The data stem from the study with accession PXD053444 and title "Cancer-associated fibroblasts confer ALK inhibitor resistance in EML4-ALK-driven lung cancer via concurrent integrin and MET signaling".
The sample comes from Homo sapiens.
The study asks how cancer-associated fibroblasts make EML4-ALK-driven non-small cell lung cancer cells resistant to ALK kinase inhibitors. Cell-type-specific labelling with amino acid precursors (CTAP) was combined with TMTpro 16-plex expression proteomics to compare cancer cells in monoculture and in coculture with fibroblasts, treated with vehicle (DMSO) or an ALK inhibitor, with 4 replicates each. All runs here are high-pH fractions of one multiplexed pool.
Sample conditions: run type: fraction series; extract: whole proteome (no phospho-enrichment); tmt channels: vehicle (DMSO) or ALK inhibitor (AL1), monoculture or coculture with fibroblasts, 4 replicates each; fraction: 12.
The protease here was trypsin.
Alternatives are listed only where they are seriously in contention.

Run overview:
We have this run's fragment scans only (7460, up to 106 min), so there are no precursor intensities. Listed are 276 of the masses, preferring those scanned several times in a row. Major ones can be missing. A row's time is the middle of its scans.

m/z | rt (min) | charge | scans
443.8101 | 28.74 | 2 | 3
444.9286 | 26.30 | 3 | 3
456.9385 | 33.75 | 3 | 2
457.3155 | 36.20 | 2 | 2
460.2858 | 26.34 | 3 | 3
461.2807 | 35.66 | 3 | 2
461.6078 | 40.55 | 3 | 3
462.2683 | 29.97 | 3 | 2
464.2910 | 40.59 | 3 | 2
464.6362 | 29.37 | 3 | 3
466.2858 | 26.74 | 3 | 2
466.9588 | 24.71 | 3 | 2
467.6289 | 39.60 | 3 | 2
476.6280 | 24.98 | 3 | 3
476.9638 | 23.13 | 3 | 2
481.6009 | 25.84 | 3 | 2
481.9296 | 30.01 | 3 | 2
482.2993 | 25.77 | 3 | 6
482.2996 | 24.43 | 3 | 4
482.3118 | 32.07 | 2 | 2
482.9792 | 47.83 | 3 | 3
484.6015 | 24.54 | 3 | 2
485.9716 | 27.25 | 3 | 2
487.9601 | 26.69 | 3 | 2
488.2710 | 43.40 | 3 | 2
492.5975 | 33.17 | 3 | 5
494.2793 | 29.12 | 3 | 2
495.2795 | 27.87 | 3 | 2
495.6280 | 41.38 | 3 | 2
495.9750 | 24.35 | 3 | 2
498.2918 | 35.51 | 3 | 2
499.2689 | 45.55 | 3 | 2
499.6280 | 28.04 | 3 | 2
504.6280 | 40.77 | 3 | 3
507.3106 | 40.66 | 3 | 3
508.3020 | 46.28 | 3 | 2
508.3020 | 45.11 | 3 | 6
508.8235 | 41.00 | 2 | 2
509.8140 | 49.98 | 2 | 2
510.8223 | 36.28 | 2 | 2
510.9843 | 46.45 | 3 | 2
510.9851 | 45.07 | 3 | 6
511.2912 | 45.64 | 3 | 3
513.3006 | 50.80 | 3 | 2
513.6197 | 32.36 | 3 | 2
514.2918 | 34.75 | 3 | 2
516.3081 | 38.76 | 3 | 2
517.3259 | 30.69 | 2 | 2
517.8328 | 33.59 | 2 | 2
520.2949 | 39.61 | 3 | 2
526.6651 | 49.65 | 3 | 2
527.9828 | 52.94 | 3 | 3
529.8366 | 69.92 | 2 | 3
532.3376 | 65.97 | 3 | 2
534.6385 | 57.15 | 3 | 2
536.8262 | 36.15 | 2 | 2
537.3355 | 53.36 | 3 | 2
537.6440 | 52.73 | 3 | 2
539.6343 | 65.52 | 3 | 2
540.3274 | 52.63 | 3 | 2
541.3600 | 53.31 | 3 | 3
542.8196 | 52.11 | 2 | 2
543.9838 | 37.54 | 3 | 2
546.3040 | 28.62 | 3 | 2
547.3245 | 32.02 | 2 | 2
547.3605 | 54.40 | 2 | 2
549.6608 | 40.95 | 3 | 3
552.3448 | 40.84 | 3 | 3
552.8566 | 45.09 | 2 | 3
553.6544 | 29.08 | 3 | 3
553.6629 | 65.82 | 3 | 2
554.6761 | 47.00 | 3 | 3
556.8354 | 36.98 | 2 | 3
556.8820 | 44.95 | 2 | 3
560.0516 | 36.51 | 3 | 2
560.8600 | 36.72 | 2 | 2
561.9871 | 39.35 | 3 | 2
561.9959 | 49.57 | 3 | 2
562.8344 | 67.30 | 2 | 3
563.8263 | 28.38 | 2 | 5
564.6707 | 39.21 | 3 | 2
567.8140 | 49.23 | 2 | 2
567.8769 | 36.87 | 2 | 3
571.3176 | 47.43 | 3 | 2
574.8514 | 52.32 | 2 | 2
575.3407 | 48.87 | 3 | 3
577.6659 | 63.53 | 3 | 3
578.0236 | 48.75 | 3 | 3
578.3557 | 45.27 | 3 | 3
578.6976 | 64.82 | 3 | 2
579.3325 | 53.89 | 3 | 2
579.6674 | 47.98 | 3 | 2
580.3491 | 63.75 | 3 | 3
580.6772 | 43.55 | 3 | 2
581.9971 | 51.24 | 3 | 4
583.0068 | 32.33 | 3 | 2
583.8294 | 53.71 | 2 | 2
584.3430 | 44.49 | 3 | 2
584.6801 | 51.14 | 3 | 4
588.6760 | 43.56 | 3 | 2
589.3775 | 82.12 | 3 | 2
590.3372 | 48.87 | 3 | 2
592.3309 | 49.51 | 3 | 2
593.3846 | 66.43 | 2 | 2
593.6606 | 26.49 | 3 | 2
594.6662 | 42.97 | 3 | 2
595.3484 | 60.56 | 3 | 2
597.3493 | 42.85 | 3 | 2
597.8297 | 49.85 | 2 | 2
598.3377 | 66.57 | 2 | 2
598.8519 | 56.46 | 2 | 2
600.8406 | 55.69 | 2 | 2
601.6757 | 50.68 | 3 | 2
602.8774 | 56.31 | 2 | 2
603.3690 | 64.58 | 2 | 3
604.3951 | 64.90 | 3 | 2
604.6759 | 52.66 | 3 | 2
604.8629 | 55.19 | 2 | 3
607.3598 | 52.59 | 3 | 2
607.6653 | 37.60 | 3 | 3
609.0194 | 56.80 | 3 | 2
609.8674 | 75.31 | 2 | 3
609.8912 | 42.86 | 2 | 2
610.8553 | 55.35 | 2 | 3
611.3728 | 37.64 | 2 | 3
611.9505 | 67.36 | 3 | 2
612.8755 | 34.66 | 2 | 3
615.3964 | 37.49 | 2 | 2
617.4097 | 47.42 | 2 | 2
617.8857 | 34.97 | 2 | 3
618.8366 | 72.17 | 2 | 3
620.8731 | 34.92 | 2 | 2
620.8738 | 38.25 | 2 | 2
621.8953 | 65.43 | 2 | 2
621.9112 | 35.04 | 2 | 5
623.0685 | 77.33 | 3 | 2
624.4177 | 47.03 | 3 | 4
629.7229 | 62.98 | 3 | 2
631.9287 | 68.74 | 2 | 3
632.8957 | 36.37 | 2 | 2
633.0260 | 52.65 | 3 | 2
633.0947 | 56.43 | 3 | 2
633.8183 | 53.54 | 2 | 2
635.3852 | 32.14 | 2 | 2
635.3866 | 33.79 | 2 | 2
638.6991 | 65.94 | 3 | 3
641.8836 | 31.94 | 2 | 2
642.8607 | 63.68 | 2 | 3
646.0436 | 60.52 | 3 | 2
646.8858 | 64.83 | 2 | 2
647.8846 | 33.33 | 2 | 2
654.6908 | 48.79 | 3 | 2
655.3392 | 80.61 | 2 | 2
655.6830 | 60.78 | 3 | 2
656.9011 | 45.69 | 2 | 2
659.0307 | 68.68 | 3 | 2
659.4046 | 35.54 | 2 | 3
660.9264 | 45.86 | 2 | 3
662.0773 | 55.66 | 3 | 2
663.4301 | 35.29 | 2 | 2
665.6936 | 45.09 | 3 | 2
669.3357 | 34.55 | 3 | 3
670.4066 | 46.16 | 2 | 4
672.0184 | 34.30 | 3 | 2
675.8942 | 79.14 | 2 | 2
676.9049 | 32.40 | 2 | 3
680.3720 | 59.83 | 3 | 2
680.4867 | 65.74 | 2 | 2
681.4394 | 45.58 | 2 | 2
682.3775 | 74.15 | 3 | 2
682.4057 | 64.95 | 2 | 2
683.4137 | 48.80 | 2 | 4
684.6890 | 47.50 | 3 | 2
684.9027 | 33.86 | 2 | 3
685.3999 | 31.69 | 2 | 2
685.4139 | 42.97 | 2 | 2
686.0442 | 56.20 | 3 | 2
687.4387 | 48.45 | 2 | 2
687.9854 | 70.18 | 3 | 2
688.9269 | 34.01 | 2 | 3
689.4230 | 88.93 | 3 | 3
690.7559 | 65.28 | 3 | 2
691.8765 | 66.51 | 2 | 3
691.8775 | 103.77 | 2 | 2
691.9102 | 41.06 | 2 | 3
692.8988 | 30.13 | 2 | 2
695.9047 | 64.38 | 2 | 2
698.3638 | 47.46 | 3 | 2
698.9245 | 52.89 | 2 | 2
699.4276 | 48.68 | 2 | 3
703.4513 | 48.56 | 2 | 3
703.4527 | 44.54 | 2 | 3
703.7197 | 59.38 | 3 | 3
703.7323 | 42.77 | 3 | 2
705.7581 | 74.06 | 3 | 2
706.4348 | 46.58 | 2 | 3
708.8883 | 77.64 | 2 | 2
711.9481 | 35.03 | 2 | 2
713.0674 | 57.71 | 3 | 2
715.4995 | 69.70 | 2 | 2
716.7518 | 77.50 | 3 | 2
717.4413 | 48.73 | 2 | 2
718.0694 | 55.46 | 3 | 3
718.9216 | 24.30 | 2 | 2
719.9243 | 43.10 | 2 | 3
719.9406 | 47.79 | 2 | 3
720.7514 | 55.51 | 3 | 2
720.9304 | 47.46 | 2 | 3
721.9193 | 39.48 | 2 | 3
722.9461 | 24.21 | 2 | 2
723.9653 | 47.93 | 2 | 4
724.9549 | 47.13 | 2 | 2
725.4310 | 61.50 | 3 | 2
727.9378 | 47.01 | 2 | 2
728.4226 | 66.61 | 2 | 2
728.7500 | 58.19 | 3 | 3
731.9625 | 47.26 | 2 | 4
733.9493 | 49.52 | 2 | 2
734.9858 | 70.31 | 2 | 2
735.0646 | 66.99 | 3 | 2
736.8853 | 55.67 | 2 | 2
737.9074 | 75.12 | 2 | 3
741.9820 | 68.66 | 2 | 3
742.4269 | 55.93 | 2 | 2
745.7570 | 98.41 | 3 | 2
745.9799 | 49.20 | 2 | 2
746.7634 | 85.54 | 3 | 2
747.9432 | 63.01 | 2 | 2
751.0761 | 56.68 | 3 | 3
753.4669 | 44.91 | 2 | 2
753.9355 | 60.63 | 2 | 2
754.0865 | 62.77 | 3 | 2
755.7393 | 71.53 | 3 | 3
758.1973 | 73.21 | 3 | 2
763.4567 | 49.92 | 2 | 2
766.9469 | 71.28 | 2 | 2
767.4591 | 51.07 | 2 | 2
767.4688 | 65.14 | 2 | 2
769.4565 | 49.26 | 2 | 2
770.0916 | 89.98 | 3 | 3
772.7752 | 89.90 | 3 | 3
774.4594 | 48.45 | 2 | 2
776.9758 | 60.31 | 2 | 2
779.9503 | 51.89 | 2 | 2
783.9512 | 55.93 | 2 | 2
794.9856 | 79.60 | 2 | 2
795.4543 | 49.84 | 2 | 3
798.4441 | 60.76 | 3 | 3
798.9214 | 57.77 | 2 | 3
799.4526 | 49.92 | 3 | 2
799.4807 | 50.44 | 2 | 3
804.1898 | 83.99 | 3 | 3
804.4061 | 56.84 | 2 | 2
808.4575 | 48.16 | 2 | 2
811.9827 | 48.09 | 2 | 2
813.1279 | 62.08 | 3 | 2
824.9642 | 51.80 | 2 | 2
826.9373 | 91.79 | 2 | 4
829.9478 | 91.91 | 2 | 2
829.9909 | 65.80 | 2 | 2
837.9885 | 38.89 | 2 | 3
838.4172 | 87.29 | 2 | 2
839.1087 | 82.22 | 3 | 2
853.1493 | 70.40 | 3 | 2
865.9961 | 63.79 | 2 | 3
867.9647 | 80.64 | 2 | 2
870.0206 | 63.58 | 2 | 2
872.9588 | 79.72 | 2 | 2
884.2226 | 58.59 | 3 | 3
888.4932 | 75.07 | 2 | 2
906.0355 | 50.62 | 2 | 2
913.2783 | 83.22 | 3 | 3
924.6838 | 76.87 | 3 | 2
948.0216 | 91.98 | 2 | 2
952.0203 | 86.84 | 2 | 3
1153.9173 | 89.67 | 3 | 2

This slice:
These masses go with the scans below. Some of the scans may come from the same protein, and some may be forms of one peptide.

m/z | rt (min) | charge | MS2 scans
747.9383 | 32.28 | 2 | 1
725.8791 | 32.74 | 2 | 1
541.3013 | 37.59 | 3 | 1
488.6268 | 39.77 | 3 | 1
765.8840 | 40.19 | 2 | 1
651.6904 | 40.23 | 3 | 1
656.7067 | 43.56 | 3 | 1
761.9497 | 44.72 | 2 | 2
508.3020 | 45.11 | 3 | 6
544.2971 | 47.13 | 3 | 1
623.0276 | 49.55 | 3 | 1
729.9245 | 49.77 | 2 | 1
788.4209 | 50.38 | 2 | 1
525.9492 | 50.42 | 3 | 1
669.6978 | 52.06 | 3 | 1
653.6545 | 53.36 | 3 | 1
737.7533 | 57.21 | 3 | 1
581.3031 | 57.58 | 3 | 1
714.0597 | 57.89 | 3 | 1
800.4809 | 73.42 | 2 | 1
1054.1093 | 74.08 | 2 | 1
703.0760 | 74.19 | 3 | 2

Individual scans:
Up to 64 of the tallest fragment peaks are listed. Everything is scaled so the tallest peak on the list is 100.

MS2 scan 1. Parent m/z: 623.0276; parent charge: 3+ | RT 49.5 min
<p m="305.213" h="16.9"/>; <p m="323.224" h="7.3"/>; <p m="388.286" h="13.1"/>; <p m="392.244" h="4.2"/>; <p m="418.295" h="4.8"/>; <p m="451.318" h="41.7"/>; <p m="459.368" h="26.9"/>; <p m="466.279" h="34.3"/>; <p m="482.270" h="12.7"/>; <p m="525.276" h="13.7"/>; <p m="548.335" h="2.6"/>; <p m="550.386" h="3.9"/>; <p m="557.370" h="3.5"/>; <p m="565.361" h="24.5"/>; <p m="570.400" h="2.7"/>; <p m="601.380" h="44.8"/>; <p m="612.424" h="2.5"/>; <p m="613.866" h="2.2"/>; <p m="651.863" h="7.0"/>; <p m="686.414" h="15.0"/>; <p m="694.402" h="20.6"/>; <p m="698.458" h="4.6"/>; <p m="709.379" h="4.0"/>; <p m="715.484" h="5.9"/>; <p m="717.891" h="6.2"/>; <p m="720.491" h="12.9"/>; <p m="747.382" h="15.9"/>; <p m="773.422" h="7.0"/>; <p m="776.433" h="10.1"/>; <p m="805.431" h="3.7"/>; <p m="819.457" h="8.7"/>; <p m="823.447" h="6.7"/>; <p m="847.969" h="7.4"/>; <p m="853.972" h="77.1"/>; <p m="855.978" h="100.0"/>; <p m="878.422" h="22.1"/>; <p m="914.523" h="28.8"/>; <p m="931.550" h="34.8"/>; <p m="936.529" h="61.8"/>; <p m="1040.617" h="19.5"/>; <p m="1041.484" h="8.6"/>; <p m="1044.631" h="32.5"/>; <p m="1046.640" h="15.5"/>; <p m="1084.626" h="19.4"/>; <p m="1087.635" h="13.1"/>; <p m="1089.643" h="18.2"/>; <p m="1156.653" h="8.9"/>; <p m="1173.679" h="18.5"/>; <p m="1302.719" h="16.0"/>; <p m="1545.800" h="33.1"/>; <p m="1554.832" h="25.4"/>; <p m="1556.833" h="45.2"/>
Marked peaks: [(451.318, "y1"), (565.361, "y2"), (694.402, "y3"), (823.447, "y4"), (936.529, "y5"), (418.295, "b1"), (931.550, "b5"), (466.279, "b5++"), (1044.631, "b6"), (1173.679, "b7"), (1302.719, "b8"), (651.863, "b8++"), (548.335, "y2-NH3"), (805.431, "y4-H2O"), (557.370, "b2-NH3"), (686.414, "b3-NH3"), (914.523, "b5-NH3"), (1156.653, "b7-NH3"), (305.213, "whole tag")]
Putative peptide: [TMTpro]-LRELDLEENK[TMTpro]
ID confidence: 0.99

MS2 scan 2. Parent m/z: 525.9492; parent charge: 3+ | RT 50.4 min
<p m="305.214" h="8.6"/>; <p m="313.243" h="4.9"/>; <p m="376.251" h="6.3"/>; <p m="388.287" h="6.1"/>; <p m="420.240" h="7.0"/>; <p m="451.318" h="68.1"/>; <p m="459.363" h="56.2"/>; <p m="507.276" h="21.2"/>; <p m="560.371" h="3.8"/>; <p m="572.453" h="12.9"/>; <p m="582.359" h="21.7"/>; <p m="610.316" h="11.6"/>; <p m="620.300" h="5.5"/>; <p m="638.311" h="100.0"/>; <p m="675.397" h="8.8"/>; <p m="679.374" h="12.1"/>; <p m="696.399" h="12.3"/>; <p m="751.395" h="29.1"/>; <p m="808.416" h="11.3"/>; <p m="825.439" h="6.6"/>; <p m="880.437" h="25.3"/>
Marked peaks: [(451.318, "y1"), (582.359, "y2"), (696.399, "y3"), (825.439, "y4"), (420.240, "b1"), (507.276, "b2"), (638.311, "b3"), (751.395, "b4"), (880.437, "b5"), (679.374, "y3-NH3"), (808.416, "y4-NH3"), (620.300, "b3-H2O"), (610.316, "a3"), (305.214, "whole tag")]
Putative peptide: [TMTpro]-DSMIENMK[TMTpro]
ID confidence: 0.99

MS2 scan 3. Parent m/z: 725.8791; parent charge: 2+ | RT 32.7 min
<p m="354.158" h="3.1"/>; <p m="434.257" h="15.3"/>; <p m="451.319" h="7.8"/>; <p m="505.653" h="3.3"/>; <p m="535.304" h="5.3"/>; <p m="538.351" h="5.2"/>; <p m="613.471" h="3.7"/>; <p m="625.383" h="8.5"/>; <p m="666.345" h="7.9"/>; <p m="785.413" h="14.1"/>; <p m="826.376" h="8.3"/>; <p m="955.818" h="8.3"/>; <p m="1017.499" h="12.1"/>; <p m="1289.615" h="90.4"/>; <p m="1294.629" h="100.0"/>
Marked peaks: [(451.319, "y1"), (538.351, "y2"), (625.383, "y3"), (785.413, "y4"), (1017.499, "y6"), (434.257, "b1"), (535.304, "b2"), (666.345, "b3"), (826.376, "b4")]
Putative peptide: [TMTpro]-ETMC[Carbamidomethyl]SSK[TMTpro]
ID confidence: 0.99

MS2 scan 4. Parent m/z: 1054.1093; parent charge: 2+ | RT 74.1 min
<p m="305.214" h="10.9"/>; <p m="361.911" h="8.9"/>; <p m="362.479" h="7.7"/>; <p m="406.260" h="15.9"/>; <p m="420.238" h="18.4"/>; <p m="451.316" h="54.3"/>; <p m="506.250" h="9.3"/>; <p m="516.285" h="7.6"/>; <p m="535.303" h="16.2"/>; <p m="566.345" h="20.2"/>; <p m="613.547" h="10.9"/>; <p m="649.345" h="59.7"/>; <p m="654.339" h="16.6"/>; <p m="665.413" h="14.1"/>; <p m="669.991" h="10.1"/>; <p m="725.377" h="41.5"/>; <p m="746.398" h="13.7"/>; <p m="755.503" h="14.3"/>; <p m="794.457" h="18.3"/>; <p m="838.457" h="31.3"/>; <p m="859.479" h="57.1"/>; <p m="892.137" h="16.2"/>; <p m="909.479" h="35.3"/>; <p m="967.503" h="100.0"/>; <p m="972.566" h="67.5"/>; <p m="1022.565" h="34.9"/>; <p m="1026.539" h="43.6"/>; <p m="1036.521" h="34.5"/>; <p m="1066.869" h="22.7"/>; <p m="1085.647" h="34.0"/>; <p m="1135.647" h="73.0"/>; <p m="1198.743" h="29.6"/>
Marked peaks: [(451.316, "y1"), (566.345, "y2"), (665.413, "y3"), (794.457, "y4"), (909.479, "y5"), (1022.565, "y6"), (1135.647, "y7"), (406.260, "b1"), (535.303, "b2"), (649.345, "b3"), (746.398, "b4"), (859.479, "b5"), (972.566, "b6"), (1085.647, "b7"), (1198.743, "b8"), (305.214, "whole tag")]
Putative peptide: [TMTpro]-TENPLILIDEVDK[TMTpro]
ID confidence: 0.99

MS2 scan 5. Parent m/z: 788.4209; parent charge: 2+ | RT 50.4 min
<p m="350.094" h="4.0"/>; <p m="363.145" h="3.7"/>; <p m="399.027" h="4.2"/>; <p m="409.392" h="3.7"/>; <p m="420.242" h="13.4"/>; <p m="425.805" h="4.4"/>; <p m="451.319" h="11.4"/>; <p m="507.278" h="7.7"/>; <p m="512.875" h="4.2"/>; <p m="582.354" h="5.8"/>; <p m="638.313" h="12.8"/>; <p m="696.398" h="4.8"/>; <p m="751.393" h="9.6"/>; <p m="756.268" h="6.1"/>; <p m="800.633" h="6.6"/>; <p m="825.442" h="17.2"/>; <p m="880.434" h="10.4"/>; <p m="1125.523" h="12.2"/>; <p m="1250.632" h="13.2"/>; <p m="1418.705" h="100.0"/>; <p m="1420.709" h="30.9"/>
Same neutral mass as scan 2, at another charge and at about the same time. Shared peaks include scan 2's b2, b3, b4, b5, y1, y2, y3 and y4.
Marked peaks: [(451.319, "y1"), (582.354, "y2"), (696.398, "y3"), (825.442, "y4"), (420.242, "b1"), (507.278, "b2"), (638.313, "b3"), (751.393, "b4"), (880.434, "b5"), (1125.523, "b7")]
Putative peptide: [TMTpro]-DSMIENMK[TMTpro]
ID confidence: 0.99

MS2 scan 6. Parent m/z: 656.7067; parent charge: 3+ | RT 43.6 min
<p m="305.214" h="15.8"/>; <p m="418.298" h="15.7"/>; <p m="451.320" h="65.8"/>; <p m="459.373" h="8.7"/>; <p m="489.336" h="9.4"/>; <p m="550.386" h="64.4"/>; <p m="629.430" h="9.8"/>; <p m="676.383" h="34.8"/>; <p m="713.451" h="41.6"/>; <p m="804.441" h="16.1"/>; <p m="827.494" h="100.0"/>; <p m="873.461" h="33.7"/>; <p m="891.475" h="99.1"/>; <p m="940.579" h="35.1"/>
Marked peaks: [(451.320, "y1"), (550.386, "y2"), (713.451, "y3"), (827.494, "y4"), (940.579, "y5"), (676.383, "b3"), (804.441, "b4"), (891.475, "b5"), (873.461, "b5-H2O"), (305.214, "whole tag")]
Putative peptide: [TMTpro]-ELEQSHINYVK[TMTpro]
ID confidence: 0.98

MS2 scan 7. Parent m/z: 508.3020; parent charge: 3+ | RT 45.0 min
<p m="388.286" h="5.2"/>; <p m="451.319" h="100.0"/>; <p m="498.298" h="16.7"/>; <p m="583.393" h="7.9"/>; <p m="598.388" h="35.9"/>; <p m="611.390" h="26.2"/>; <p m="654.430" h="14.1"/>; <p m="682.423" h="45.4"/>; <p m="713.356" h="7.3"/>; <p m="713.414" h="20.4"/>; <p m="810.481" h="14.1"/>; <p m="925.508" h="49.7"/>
Marked peaks: [(451.319, "y1"), (598.388, "y2"), (713.414, "y3"), (498.298, "b4"), (611.390, "b5"), (682.423, "b6"), (810.481, "b7"), (925.508, "b8"), (583.393, "a5"), (654.430, "a6")]
Putative peptide: LVREIAQDFK[TMTpro]
ID confidence: 0.99

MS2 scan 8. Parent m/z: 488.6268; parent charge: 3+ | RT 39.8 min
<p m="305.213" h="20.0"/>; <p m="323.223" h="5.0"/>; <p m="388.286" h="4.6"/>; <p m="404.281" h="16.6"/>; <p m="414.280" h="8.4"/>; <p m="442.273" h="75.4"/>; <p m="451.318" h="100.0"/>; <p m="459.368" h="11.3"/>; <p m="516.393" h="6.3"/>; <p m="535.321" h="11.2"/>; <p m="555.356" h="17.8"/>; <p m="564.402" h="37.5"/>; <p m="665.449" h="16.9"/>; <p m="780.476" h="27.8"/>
Marked peaks: [(451.318, "y1"), (564.402, "y2"), (665.449, "y3"), (780.476, "y4"), (442.273, "b1"), (555.356, "b2"), (414.280, "a1"), (305.213, "whole tag")]
Putative peptide: [TMTpro]-HLEDTLK[TMTpro]
ID confidence: 0.99

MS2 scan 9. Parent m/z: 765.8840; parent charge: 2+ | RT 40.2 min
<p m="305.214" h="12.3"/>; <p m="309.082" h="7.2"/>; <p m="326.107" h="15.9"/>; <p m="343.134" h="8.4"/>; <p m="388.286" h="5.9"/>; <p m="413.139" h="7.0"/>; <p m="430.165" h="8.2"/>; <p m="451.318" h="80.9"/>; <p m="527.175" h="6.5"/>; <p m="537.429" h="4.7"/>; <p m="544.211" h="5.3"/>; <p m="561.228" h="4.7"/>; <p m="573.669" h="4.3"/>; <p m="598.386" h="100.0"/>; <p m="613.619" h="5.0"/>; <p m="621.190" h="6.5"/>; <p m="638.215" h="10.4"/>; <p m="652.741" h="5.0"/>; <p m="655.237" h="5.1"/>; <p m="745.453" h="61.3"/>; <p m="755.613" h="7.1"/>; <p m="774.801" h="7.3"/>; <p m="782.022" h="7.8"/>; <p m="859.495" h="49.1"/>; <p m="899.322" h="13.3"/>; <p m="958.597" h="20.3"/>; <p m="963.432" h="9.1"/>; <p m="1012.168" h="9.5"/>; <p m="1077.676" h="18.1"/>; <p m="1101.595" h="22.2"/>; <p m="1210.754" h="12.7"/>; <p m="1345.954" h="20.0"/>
Marked peaks: [(451.318, "y1"), (598.386, "y2"), (745.453, "y3"), (859.495, "y4"), (1101.595, "y6"), (343.134, "b3"), (430.165, "b4"), (544.211, "b5"), (326.107, "b3-NH3"), (413.139, "b4-NH3"), (655.237, "b6-NH3"), (305.214, "whole tag")]
Putative peptide: NNNSNQNFFK[TMTpro]
ID confidence: 0.99

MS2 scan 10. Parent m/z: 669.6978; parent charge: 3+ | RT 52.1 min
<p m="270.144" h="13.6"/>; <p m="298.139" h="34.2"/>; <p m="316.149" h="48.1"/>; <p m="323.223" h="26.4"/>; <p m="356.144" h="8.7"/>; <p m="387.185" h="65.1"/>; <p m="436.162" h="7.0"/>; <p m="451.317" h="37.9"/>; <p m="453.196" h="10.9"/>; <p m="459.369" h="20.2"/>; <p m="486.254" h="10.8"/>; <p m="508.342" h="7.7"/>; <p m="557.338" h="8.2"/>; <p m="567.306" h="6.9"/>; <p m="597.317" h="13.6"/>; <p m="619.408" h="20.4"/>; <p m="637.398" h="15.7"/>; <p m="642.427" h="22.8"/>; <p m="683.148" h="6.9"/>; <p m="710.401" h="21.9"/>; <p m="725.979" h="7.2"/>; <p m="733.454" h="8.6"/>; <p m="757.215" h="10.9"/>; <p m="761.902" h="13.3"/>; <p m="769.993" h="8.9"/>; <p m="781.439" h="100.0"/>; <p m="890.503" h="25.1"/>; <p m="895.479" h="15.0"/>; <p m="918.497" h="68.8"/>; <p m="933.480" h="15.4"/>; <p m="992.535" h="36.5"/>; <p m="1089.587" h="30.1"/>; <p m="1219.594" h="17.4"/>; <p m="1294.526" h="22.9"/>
Marked peaks: [(451.317, "y1"), (637.398, "y2"), (895.479, "y4"), (992.535, "y5"), (1089.587, "y6"), (597.317, "b2"), (710.401, "b3"), (781.439, "b4"), (918.497, "b5"), (890.503, "a5"), (356.144, "internal-PEE"), (453.196, "internal-PPEE")]
Putative peptide: [TMTpro]-YELAHPPEEWK[TMTpro]
ID confidence: 0.99

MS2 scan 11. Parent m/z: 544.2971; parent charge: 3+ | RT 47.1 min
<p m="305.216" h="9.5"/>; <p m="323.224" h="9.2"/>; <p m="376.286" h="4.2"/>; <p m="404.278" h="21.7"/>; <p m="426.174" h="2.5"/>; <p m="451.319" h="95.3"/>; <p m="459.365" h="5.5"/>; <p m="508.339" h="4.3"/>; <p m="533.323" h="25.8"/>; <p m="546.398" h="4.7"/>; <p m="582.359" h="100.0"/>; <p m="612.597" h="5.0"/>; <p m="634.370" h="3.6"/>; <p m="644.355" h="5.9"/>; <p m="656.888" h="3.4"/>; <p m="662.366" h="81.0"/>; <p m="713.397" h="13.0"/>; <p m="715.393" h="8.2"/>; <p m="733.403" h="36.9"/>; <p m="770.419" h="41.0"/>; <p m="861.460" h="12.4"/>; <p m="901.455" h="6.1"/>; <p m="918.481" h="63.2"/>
Marked peaks: [(451.319, "y1"), (582.359, "y2"), (713.397, "y3"), (770.419, "y4"), (404.278, "b1"), (533.323, "b2"), (662.366, "b3"), (733.403, "b4"), (861.460, "b5"), (918.481, "b6"), (644.355, "b3-H2O"), (715.393, "b4-H2O"), (901.455, "b6-NH3"), (376.286, "a1"), (634.370, "a3")]
Putative peptide: [TMTpro]-VEEAQGMMK[TMTpro]
ID confidence: 0.99

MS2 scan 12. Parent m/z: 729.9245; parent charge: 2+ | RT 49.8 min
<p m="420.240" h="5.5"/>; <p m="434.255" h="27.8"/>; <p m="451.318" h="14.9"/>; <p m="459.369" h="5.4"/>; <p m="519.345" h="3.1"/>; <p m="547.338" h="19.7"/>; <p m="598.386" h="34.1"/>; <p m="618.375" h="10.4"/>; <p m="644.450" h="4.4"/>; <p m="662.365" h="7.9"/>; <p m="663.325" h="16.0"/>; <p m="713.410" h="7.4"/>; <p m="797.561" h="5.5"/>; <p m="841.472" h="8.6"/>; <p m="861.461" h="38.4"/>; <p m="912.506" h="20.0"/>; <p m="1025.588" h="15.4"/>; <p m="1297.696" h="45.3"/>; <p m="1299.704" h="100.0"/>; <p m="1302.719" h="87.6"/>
Relative to scan 7, this peptide measures about 64.05 Da lighter. Recurring here: that scan's y1, y2 and y3. Moved by the same mass: scan 7's b4 to 434.255 (b1 here), b5 to 547.338 (b2 here), b6 to 618.375 (b3 here), b8 to 861.461 (b5 here).
Marked peaks: [(451.318, "y1"), (598.386, "y2"), (713.410, "y3"), (841.472, "y4"), (912.506, "y5"), (1025.588, "y6"), (434.255, "b1"), (547.338, "b2"), (618.375, "b3"), (861.461, "b5"), (519.345, "a2")]
Putative peptide: [TMTpro]-EIAQDFK[TMTpro]
ID confidence: 0.99

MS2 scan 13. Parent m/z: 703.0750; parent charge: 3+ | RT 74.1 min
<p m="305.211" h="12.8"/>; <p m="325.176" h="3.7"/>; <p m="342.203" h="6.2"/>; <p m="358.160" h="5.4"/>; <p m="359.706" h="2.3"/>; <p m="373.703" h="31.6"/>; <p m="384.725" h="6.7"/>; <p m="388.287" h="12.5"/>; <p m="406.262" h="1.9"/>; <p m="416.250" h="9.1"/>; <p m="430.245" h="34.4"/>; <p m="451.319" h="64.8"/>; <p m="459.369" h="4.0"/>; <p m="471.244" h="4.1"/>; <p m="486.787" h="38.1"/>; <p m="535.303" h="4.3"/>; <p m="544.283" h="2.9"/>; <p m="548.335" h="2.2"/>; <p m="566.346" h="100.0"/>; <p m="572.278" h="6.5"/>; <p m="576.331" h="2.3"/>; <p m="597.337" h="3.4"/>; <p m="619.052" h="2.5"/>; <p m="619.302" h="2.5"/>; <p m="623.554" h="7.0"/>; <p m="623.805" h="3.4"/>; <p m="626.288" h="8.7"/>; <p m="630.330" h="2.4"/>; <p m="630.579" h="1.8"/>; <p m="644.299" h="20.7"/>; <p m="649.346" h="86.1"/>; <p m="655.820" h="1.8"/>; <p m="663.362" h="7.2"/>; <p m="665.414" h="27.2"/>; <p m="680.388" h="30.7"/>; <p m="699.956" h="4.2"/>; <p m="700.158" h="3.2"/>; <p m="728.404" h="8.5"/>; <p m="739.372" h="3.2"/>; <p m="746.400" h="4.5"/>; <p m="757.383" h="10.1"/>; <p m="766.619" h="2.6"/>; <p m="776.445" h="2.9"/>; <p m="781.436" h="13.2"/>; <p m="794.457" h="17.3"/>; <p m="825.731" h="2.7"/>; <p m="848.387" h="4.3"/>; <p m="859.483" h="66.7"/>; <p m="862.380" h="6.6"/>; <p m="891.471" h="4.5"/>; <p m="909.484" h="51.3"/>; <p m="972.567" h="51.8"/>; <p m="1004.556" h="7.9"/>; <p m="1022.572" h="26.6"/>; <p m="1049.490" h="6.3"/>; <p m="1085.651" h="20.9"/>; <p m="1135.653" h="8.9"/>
Same neutral mass as scan 4, in a different charge state and at about the same time. The peaks in common include that scan's b7, y1, y2, y3, y4, y5, y6 and y7.
Marked peaks: [(451.319, "y1"), (566.346, "y2"), (665.414, "y3"), (794.457, "y4"), (909.484, "y5"), (1022.572, "y6"), (1135.653, "y7"), (406.262, "b1"), (535.303, "b2"), (649.346, "b3"), (746.400, "b4"), (859.483, "b5"), (972.567, "b6"), (1085.651, "b7"), (548.335, "y2-H2O"), (776.445, "y4-H2O"), (891.471, "y5-H2O"), (1004.556, "y6-H2O"), (342.203, "internal-LID"), (358.160, "internal-IDE"), (471.244, "internal-LIDE")]
Putative peptide: [TMTpro]-TENPLILIDEVDK[TMTpro]
ID confidence: 0.99

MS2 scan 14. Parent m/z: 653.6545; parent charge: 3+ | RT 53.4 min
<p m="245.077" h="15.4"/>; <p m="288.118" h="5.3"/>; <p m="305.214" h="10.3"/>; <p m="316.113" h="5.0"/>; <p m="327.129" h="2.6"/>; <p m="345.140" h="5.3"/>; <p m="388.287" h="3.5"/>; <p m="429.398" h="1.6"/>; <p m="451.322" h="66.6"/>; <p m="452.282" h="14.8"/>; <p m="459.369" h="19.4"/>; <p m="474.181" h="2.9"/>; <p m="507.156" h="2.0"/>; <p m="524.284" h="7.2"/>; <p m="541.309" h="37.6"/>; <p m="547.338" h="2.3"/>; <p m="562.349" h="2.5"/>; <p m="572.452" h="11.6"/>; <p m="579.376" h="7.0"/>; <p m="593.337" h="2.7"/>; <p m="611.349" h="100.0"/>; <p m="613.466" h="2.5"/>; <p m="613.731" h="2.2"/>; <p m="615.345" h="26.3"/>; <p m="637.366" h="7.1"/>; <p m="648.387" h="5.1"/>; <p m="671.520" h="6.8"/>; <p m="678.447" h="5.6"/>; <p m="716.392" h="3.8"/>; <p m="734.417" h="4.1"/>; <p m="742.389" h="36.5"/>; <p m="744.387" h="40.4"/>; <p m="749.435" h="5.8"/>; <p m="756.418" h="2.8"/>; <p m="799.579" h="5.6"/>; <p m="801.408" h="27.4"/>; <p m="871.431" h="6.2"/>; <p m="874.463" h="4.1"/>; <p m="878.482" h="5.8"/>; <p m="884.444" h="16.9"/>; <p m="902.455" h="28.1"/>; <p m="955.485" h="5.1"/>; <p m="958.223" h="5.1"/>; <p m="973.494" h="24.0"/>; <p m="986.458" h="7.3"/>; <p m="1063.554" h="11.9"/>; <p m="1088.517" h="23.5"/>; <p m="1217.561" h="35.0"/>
Marked peaks: [(451.322, "y1"), (611.349, "y2"), (742.389, "y3"), (871.431, "y4"), (986.458, "y5"), (452.282, "b1"), (615.345, "b2"), (744.387, "b3"), (801.408, "b4"), (902.455, "b5"), (973.494, "b6"), (1088.517, "b7"), (1217.561, "b8"), (593.337, "y2-H2O"), (884.444, "b5-H2O"), (955.485, "b6-H2O"), (716.392, "a3"), (874.463, "a5"), (245.077, "internal-DE"), (288.118, "internal-EGT"), (316.113, "internal-ADE"), (345.140, "internal-GTAD"), (305.214, "whole tag")]
Putative peptide: [TMTpro]-FYEGTADEMC[Carbamidomethyl]K[TMTpro]
ID confidence: 0.99

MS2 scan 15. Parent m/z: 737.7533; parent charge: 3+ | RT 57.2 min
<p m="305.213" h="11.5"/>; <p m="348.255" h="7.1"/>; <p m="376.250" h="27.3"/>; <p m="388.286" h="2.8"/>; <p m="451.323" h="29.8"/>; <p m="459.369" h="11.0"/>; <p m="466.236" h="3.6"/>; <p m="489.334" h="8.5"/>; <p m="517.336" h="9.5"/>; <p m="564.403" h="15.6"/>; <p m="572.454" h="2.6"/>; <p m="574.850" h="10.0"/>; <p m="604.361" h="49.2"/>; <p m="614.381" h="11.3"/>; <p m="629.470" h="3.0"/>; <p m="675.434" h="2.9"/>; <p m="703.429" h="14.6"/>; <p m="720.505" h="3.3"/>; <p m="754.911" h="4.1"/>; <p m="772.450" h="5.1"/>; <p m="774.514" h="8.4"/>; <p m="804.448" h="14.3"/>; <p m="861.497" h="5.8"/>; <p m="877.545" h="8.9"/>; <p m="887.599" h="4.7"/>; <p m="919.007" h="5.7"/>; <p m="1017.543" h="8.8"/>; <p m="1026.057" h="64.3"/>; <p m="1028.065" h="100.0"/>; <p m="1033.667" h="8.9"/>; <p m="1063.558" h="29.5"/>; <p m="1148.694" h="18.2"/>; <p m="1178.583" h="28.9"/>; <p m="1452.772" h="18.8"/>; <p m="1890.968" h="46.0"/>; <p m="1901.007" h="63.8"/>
Marked peaks: [(451.323, "y1"), (564.403, "y2"), (720.505, "y3"), (1033.667, "y6"), (517.336, "y6++"), (1148.694, "y7"), (574.850, "y7++"), (754.911, "y11++"), (804.448, "y12++"), (376.250, "b1"), (489.334, "b2"), (604.361, "b3"), (703.429, "b4"), (861.497, "b6"), (1063.558, "b8"), (1178.583, "b9"), (774.514, "y4-NH3"), (887.599, "y5-NH3"), (772.450, "b5-H2O"), (348.255, "a1"), (675.434, "a4"), (305.213, "whole tag")]
Putative peptide: [TMTpro]-ALDVSASDDEIARLK[TMTpro]
ID confidence: 0.99

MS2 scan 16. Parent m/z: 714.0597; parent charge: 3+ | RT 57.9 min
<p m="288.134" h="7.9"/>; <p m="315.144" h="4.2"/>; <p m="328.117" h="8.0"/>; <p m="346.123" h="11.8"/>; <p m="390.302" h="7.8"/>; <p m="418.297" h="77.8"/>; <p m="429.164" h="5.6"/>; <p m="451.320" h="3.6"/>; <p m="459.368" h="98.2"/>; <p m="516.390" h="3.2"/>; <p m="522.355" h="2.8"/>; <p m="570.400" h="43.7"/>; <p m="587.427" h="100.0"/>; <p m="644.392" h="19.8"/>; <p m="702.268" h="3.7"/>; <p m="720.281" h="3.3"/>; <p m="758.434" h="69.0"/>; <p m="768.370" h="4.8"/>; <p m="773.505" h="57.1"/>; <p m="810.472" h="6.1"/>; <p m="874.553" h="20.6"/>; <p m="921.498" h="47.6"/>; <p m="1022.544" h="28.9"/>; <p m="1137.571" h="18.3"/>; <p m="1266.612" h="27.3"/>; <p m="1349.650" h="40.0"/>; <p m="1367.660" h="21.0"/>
Marked peaks: nothing assigned
Putative peptide: no confident match

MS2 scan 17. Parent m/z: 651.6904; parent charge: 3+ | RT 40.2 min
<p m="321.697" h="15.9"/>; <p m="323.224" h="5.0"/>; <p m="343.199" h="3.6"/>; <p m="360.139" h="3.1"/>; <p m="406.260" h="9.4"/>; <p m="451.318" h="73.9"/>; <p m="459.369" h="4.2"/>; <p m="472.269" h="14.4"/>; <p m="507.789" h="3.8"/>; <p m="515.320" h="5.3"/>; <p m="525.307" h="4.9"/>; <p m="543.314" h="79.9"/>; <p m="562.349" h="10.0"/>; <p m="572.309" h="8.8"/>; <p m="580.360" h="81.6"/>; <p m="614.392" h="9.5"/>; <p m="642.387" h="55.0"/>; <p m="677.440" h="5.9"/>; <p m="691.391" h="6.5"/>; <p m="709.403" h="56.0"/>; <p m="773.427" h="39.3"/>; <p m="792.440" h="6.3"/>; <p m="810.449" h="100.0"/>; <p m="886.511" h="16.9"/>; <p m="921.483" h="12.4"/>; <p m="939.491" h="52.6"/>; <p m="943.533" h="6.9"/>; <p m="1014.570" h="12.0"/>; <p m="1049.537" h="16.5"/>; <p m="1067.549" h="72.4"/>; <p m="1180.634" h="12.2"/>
Marked peaks: [(451.318, "y1"), (580.360, "y2"), (709.403, "y3"), (810.449, "y4"), (939.491, "y5"), (1067.549, "y7"), (1180.634, "y8"), (406.260, "b1"), (543.314, "b2"), (642.387, "b3"), (321.697, "b3++"), (773.427, "b4"), (886.511, "b5"), (943.533, "b6"), (472.269, "b6++"), (1014.570, "b7"), (507.789, "b7++"), (572.309, "b8++"), (562.349, "y2-H2O"), (691.391, "y3-H2O"), (792.440, "y4-H2O"), (921.483, "y5-H2O"), (1049.537, "y7-H2O"), (525.307, "b2-H2O"), (515.320, "a2"), (614.392, "a3"), (360.139, "internal-ETE")]
Putative peptide: [TMTpro]-THVMLGAETEEK[TMTpro]
ID confidence: 0.99

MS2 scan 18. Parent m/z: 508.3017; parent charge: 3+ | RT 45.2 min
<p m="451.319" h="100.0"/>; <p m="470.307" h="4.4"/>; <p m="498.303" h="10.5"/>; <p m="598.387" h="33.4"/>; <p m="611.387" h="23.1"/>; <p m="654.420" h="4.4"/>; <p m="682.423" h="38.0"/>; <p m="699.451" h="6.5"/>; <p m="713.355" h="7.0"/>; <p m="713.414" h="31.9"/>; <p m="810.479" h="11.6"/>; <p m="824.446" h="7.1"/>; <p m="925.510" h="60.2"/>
The same precursor as scan 7 and at about the same time. The peaks in common include that scan's b4, b5, b6, b7, b8, y1, y2 and y3.
Marked peaks: [(451.319, "y1"), (598.387, "y2"), (713.414, "y3"), (498.303, "b4"), (611.387, "b5"), (682.423, "b6"), (810.479, "b7"), (925.510, "b8"), (824.446, "y4-NH3"), (470.307, "a4")]
Putative peptide: LVREIAQDFK[TMTpro]
ID confidence: 0.99

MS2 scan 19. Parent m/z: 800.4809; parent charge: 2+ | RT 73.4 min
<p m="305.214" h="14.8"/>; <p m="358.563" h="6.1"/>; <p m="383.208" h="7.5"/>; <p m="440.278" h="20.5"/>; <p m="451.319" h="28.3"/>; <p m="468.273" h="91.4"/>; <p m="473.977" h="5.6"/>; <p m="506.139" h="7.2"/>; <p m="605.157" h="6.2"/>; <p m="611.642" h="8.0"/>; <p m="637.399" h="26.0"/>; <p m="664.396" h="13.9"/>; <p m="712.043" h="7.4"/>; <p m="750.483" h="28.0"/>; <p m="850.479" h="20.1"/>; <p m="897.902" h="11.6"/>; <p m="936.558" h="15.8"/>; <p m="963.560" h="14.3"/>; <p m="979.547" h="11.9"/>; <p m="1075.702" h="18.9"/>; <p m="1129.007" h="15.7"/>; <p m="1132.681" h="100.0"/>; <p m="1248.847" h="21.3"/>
Marked peaks: [(451.319, "y1"), (637.399, "y2"), (750.483, "y3"), (936.558, "y4"), (1132.681, "y6"), (468.273, "b1"), (664.396, "b3"), (850.479, "b4"), (963.560, "b5"), (440.278, "a1"), (383.208, "internal-PVW"), (305.214, "whole tag")]
Putative peptide: [TMTpro]-YPVWLWK[TMTpro]
ID confidence: 0.99

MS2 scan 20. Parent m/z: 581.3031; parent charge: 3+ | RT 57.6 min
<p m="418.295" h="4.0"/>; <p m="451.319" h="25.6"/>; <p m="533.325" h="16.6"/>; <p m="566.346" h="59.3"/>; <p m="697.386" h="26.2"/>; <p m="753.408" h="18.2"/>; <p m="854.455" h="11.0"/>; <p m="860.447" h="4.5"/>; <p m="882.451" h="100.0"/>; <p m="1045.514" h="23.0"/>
Marked peaks: [(451.319, "y1"), (566.346, "y2"), (697.386, "y3"), (860.447, "y4"), (418.295, "b1"), (533.325, "b2"), (753.408, "b4"), (882.451, "b5"), (1045.514, "b6"), (854.455, "a5")]
Putative peptide: [TMTpro]-IDYGEYMDK[TMTpro]
ID confidence: 0.99

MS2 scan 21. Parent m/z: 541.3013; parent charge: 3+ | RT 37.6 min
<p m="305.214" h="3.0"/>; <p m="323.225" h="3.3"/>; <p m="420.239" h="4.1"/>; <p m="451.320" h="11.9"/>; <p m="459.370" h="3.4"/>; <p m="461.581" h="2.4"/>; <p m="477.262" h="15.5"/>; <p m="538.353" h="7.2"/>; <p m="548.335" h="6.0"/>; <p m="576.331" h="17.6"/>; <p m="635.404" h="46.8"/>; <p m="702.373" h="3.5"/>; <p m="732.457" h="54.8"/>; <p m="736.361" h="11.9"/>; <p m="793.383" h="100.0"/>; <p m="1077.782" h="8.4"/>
Marked peaks: [(451.320, "y1"), (538.353, "y2"), (635.404, "y3"), (732.457, "y4"), (420.239, "b1"), (477.262, "b2"), (576.331, "b3"), (736.361, "b4"), (793.383, "b5"), (548.335, "a3"), (305.214, "whole tag")]
Putative peptide: [TMTpro]-DGVC[Carbamidomethyl]GPPPSK[TMTpro]
ID confidence: 0.99

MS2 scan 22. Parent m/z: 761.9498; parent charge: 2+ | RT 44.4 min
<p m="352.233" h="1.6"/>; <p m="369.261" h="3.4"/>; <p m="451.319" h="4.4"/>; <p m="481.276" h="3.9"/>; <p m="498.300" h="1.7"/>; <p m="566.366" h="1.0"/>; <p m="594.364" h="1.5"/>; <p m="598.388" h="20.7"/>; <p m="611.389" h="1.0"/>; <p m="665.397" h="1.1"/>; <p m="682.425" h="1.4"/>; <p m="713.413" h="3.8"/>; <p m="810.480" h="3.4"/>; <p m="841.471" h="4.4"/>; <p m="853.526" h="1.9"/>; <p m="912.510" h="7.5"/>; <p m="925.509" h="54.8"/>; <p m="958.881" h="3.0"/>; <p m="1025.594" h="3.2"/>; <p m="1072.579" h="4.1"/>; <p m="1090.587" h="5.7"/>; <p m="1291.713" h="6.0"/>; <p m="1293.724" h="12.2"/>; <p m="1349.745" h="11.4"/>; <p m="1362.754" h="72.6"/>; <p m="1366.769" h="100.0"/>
The same neutral mass as scan 7, at another charge. Recurring here: scan 7's b4, b5, b6, b7, b8, y1, y2 and y3.
Marked peaks: [(451.319, "y1"), (598.388, "y2"), (713.413, "y3"), (841.471, "y4"), (912.510, "y5"), (1025.594, "y6"), (369.261, "b3"), (498.300, "b4"), (611.389, "b5"), (682.425, "b6"), (810.480, "b7"), (925.509, "b8"), (1072.579, "b9"), (352.233, "b3-NH3"), (481.276, "b4-NH3"), (594.364, "b5-NH3"), (665.397, "b6-NH3")]
Putative peptide: LVREIAQDFK[TMTpro]
ID confidence: 0.99

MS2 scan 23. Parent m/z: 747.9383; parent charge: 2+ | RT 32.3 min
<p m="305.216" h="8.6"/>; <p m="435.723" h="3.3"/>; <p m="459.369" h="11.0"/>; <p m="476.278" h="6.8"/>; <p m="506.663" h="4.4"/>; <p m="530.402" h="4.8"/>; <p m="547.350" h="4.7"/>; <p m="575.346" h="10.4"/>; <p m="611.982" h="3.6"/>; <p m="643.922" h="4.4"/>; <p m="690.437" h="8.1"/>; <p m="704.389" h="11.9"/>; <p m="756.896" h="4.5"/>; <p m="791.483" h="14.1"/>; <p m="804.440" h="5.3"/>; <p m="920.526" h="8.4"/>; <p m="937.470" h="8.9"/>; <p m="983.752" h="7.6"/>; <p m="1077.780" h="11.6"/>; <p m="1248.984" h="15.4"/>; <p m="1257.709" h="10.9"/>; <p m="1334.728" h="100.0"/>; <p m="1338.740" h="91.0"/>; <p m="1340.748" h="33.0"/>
Marked peaks: nothing assigned
Putative peptide: unassigned

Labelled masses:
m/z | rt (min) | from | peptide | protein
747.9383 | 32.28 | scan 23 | not assigned | -
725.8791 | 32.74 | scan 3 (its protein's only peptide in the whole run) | [TMTpro]-ETMC[Carbamidomethyl]SSK[TMTpro] | MYO1C (rests on one peptide)
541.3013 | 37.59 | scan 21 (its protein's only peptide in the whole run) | [TMTpro]-DGVC[Carbamidomethyl]GPPPSK[TMTpro] | NSUN2 (rests on one peptide)
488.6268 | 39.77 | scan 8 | [TMTpro]-HLEDTLK[TMTpro] | GCC2 (or a close relative)
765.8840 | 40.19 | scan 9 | NNNSNQNFFK[TMTpro] | USO1
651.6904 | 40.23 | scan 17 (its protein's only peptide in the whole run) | [TMTpro]-THVMLGAETEEK[TMTpro] | WASHC1 (or a close relative) (rests on one peptide)
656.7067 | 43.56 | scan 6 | [TMTpro]-ELEQSHINYVK[TMTpro] | GCC2
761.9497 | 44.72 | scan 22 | LVREIAQDFK[TMTpro] | H3-3A (or a close relative)
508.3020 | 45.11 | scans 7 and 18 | LVREIAQDFK[TMTpro] | H3-3A (or a close relative)
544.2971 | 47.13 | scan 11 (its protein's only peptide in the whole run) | [TMTpro]-VEEAQGMMK[TMTpro] | LUC7L3 (rests on one peptide)
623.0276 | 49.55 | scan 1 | [TMTpro]-LRELDLEENK[TMTpro] | SHOC2
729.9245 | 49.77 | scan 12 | [TMTpro]-EIAQDFK[TMTpro] | H3-3A (or a close relative)
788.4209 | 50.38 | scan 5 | [TMTpro]-DSMIENMK[TMTpro] | USO1
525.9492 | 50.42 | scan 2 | [TMTpro]-DSMIENMK[TMTpro] | USO1
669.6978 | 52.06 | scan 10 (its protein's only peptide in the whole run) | [TMTpro]-YELAHPPEEWK[TMTpro] | PTK2 (rests on one peptide)
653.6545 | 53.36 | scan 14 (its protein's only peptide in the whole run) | [TMTpro]-FYEGTADEMC[Carbamidomethyl]K[TMTpro] | HAGH (rests on one peptide)
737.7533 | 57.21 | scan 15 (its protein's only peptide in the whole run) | [TMTpro]-ALDVSASDDEIARLK[TMTpro] | APEH (rests on one peptide)
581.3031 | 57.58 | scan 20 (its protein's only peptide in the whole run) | [TMTpro]-IDYGEYMDK[TMTpro] | SSBP1 (rests on one peptide)
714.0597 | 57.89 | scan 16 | not assigned | -
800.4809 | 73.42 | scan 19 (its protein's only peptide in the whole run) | [TMTpro]-YPVWLWK[TMTpro] | MRPL28 (rests on one peptide)
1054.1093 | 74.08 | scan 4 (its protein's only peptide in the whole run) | [TMTpro]-TENPLILIDEVDK[TMTpro] | LONP1 (rests on one peptide)
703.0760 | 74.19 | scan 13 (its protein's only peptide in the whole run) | [TMTpro]-TENPLILIDEVDK[TMTpro] | LONP1 (rests on one peptide)

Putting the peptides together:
- Scans 2, 5 and 9: 2 peptides of General vesicular transport factor p115 (USO1, O60763). These scans cover residues 242-251 and 757-764 of its 962 residues.
- Scans 6 and 8: 2 peptides of GRIP and coiled-coil domain-containing protein 2 (GCC2, Q8IWJ2). These scans cover residues 119-129 and 336-342 of its 1684 residues. 1 of the peptides could also come from a close relative.
- Scans 7, 12, 18 and 22: 2 peptides of Histone H3.3 (H3-3A, P84243). These scans cover residues 71-80 of its 136 residues. Each could also come from a close relative.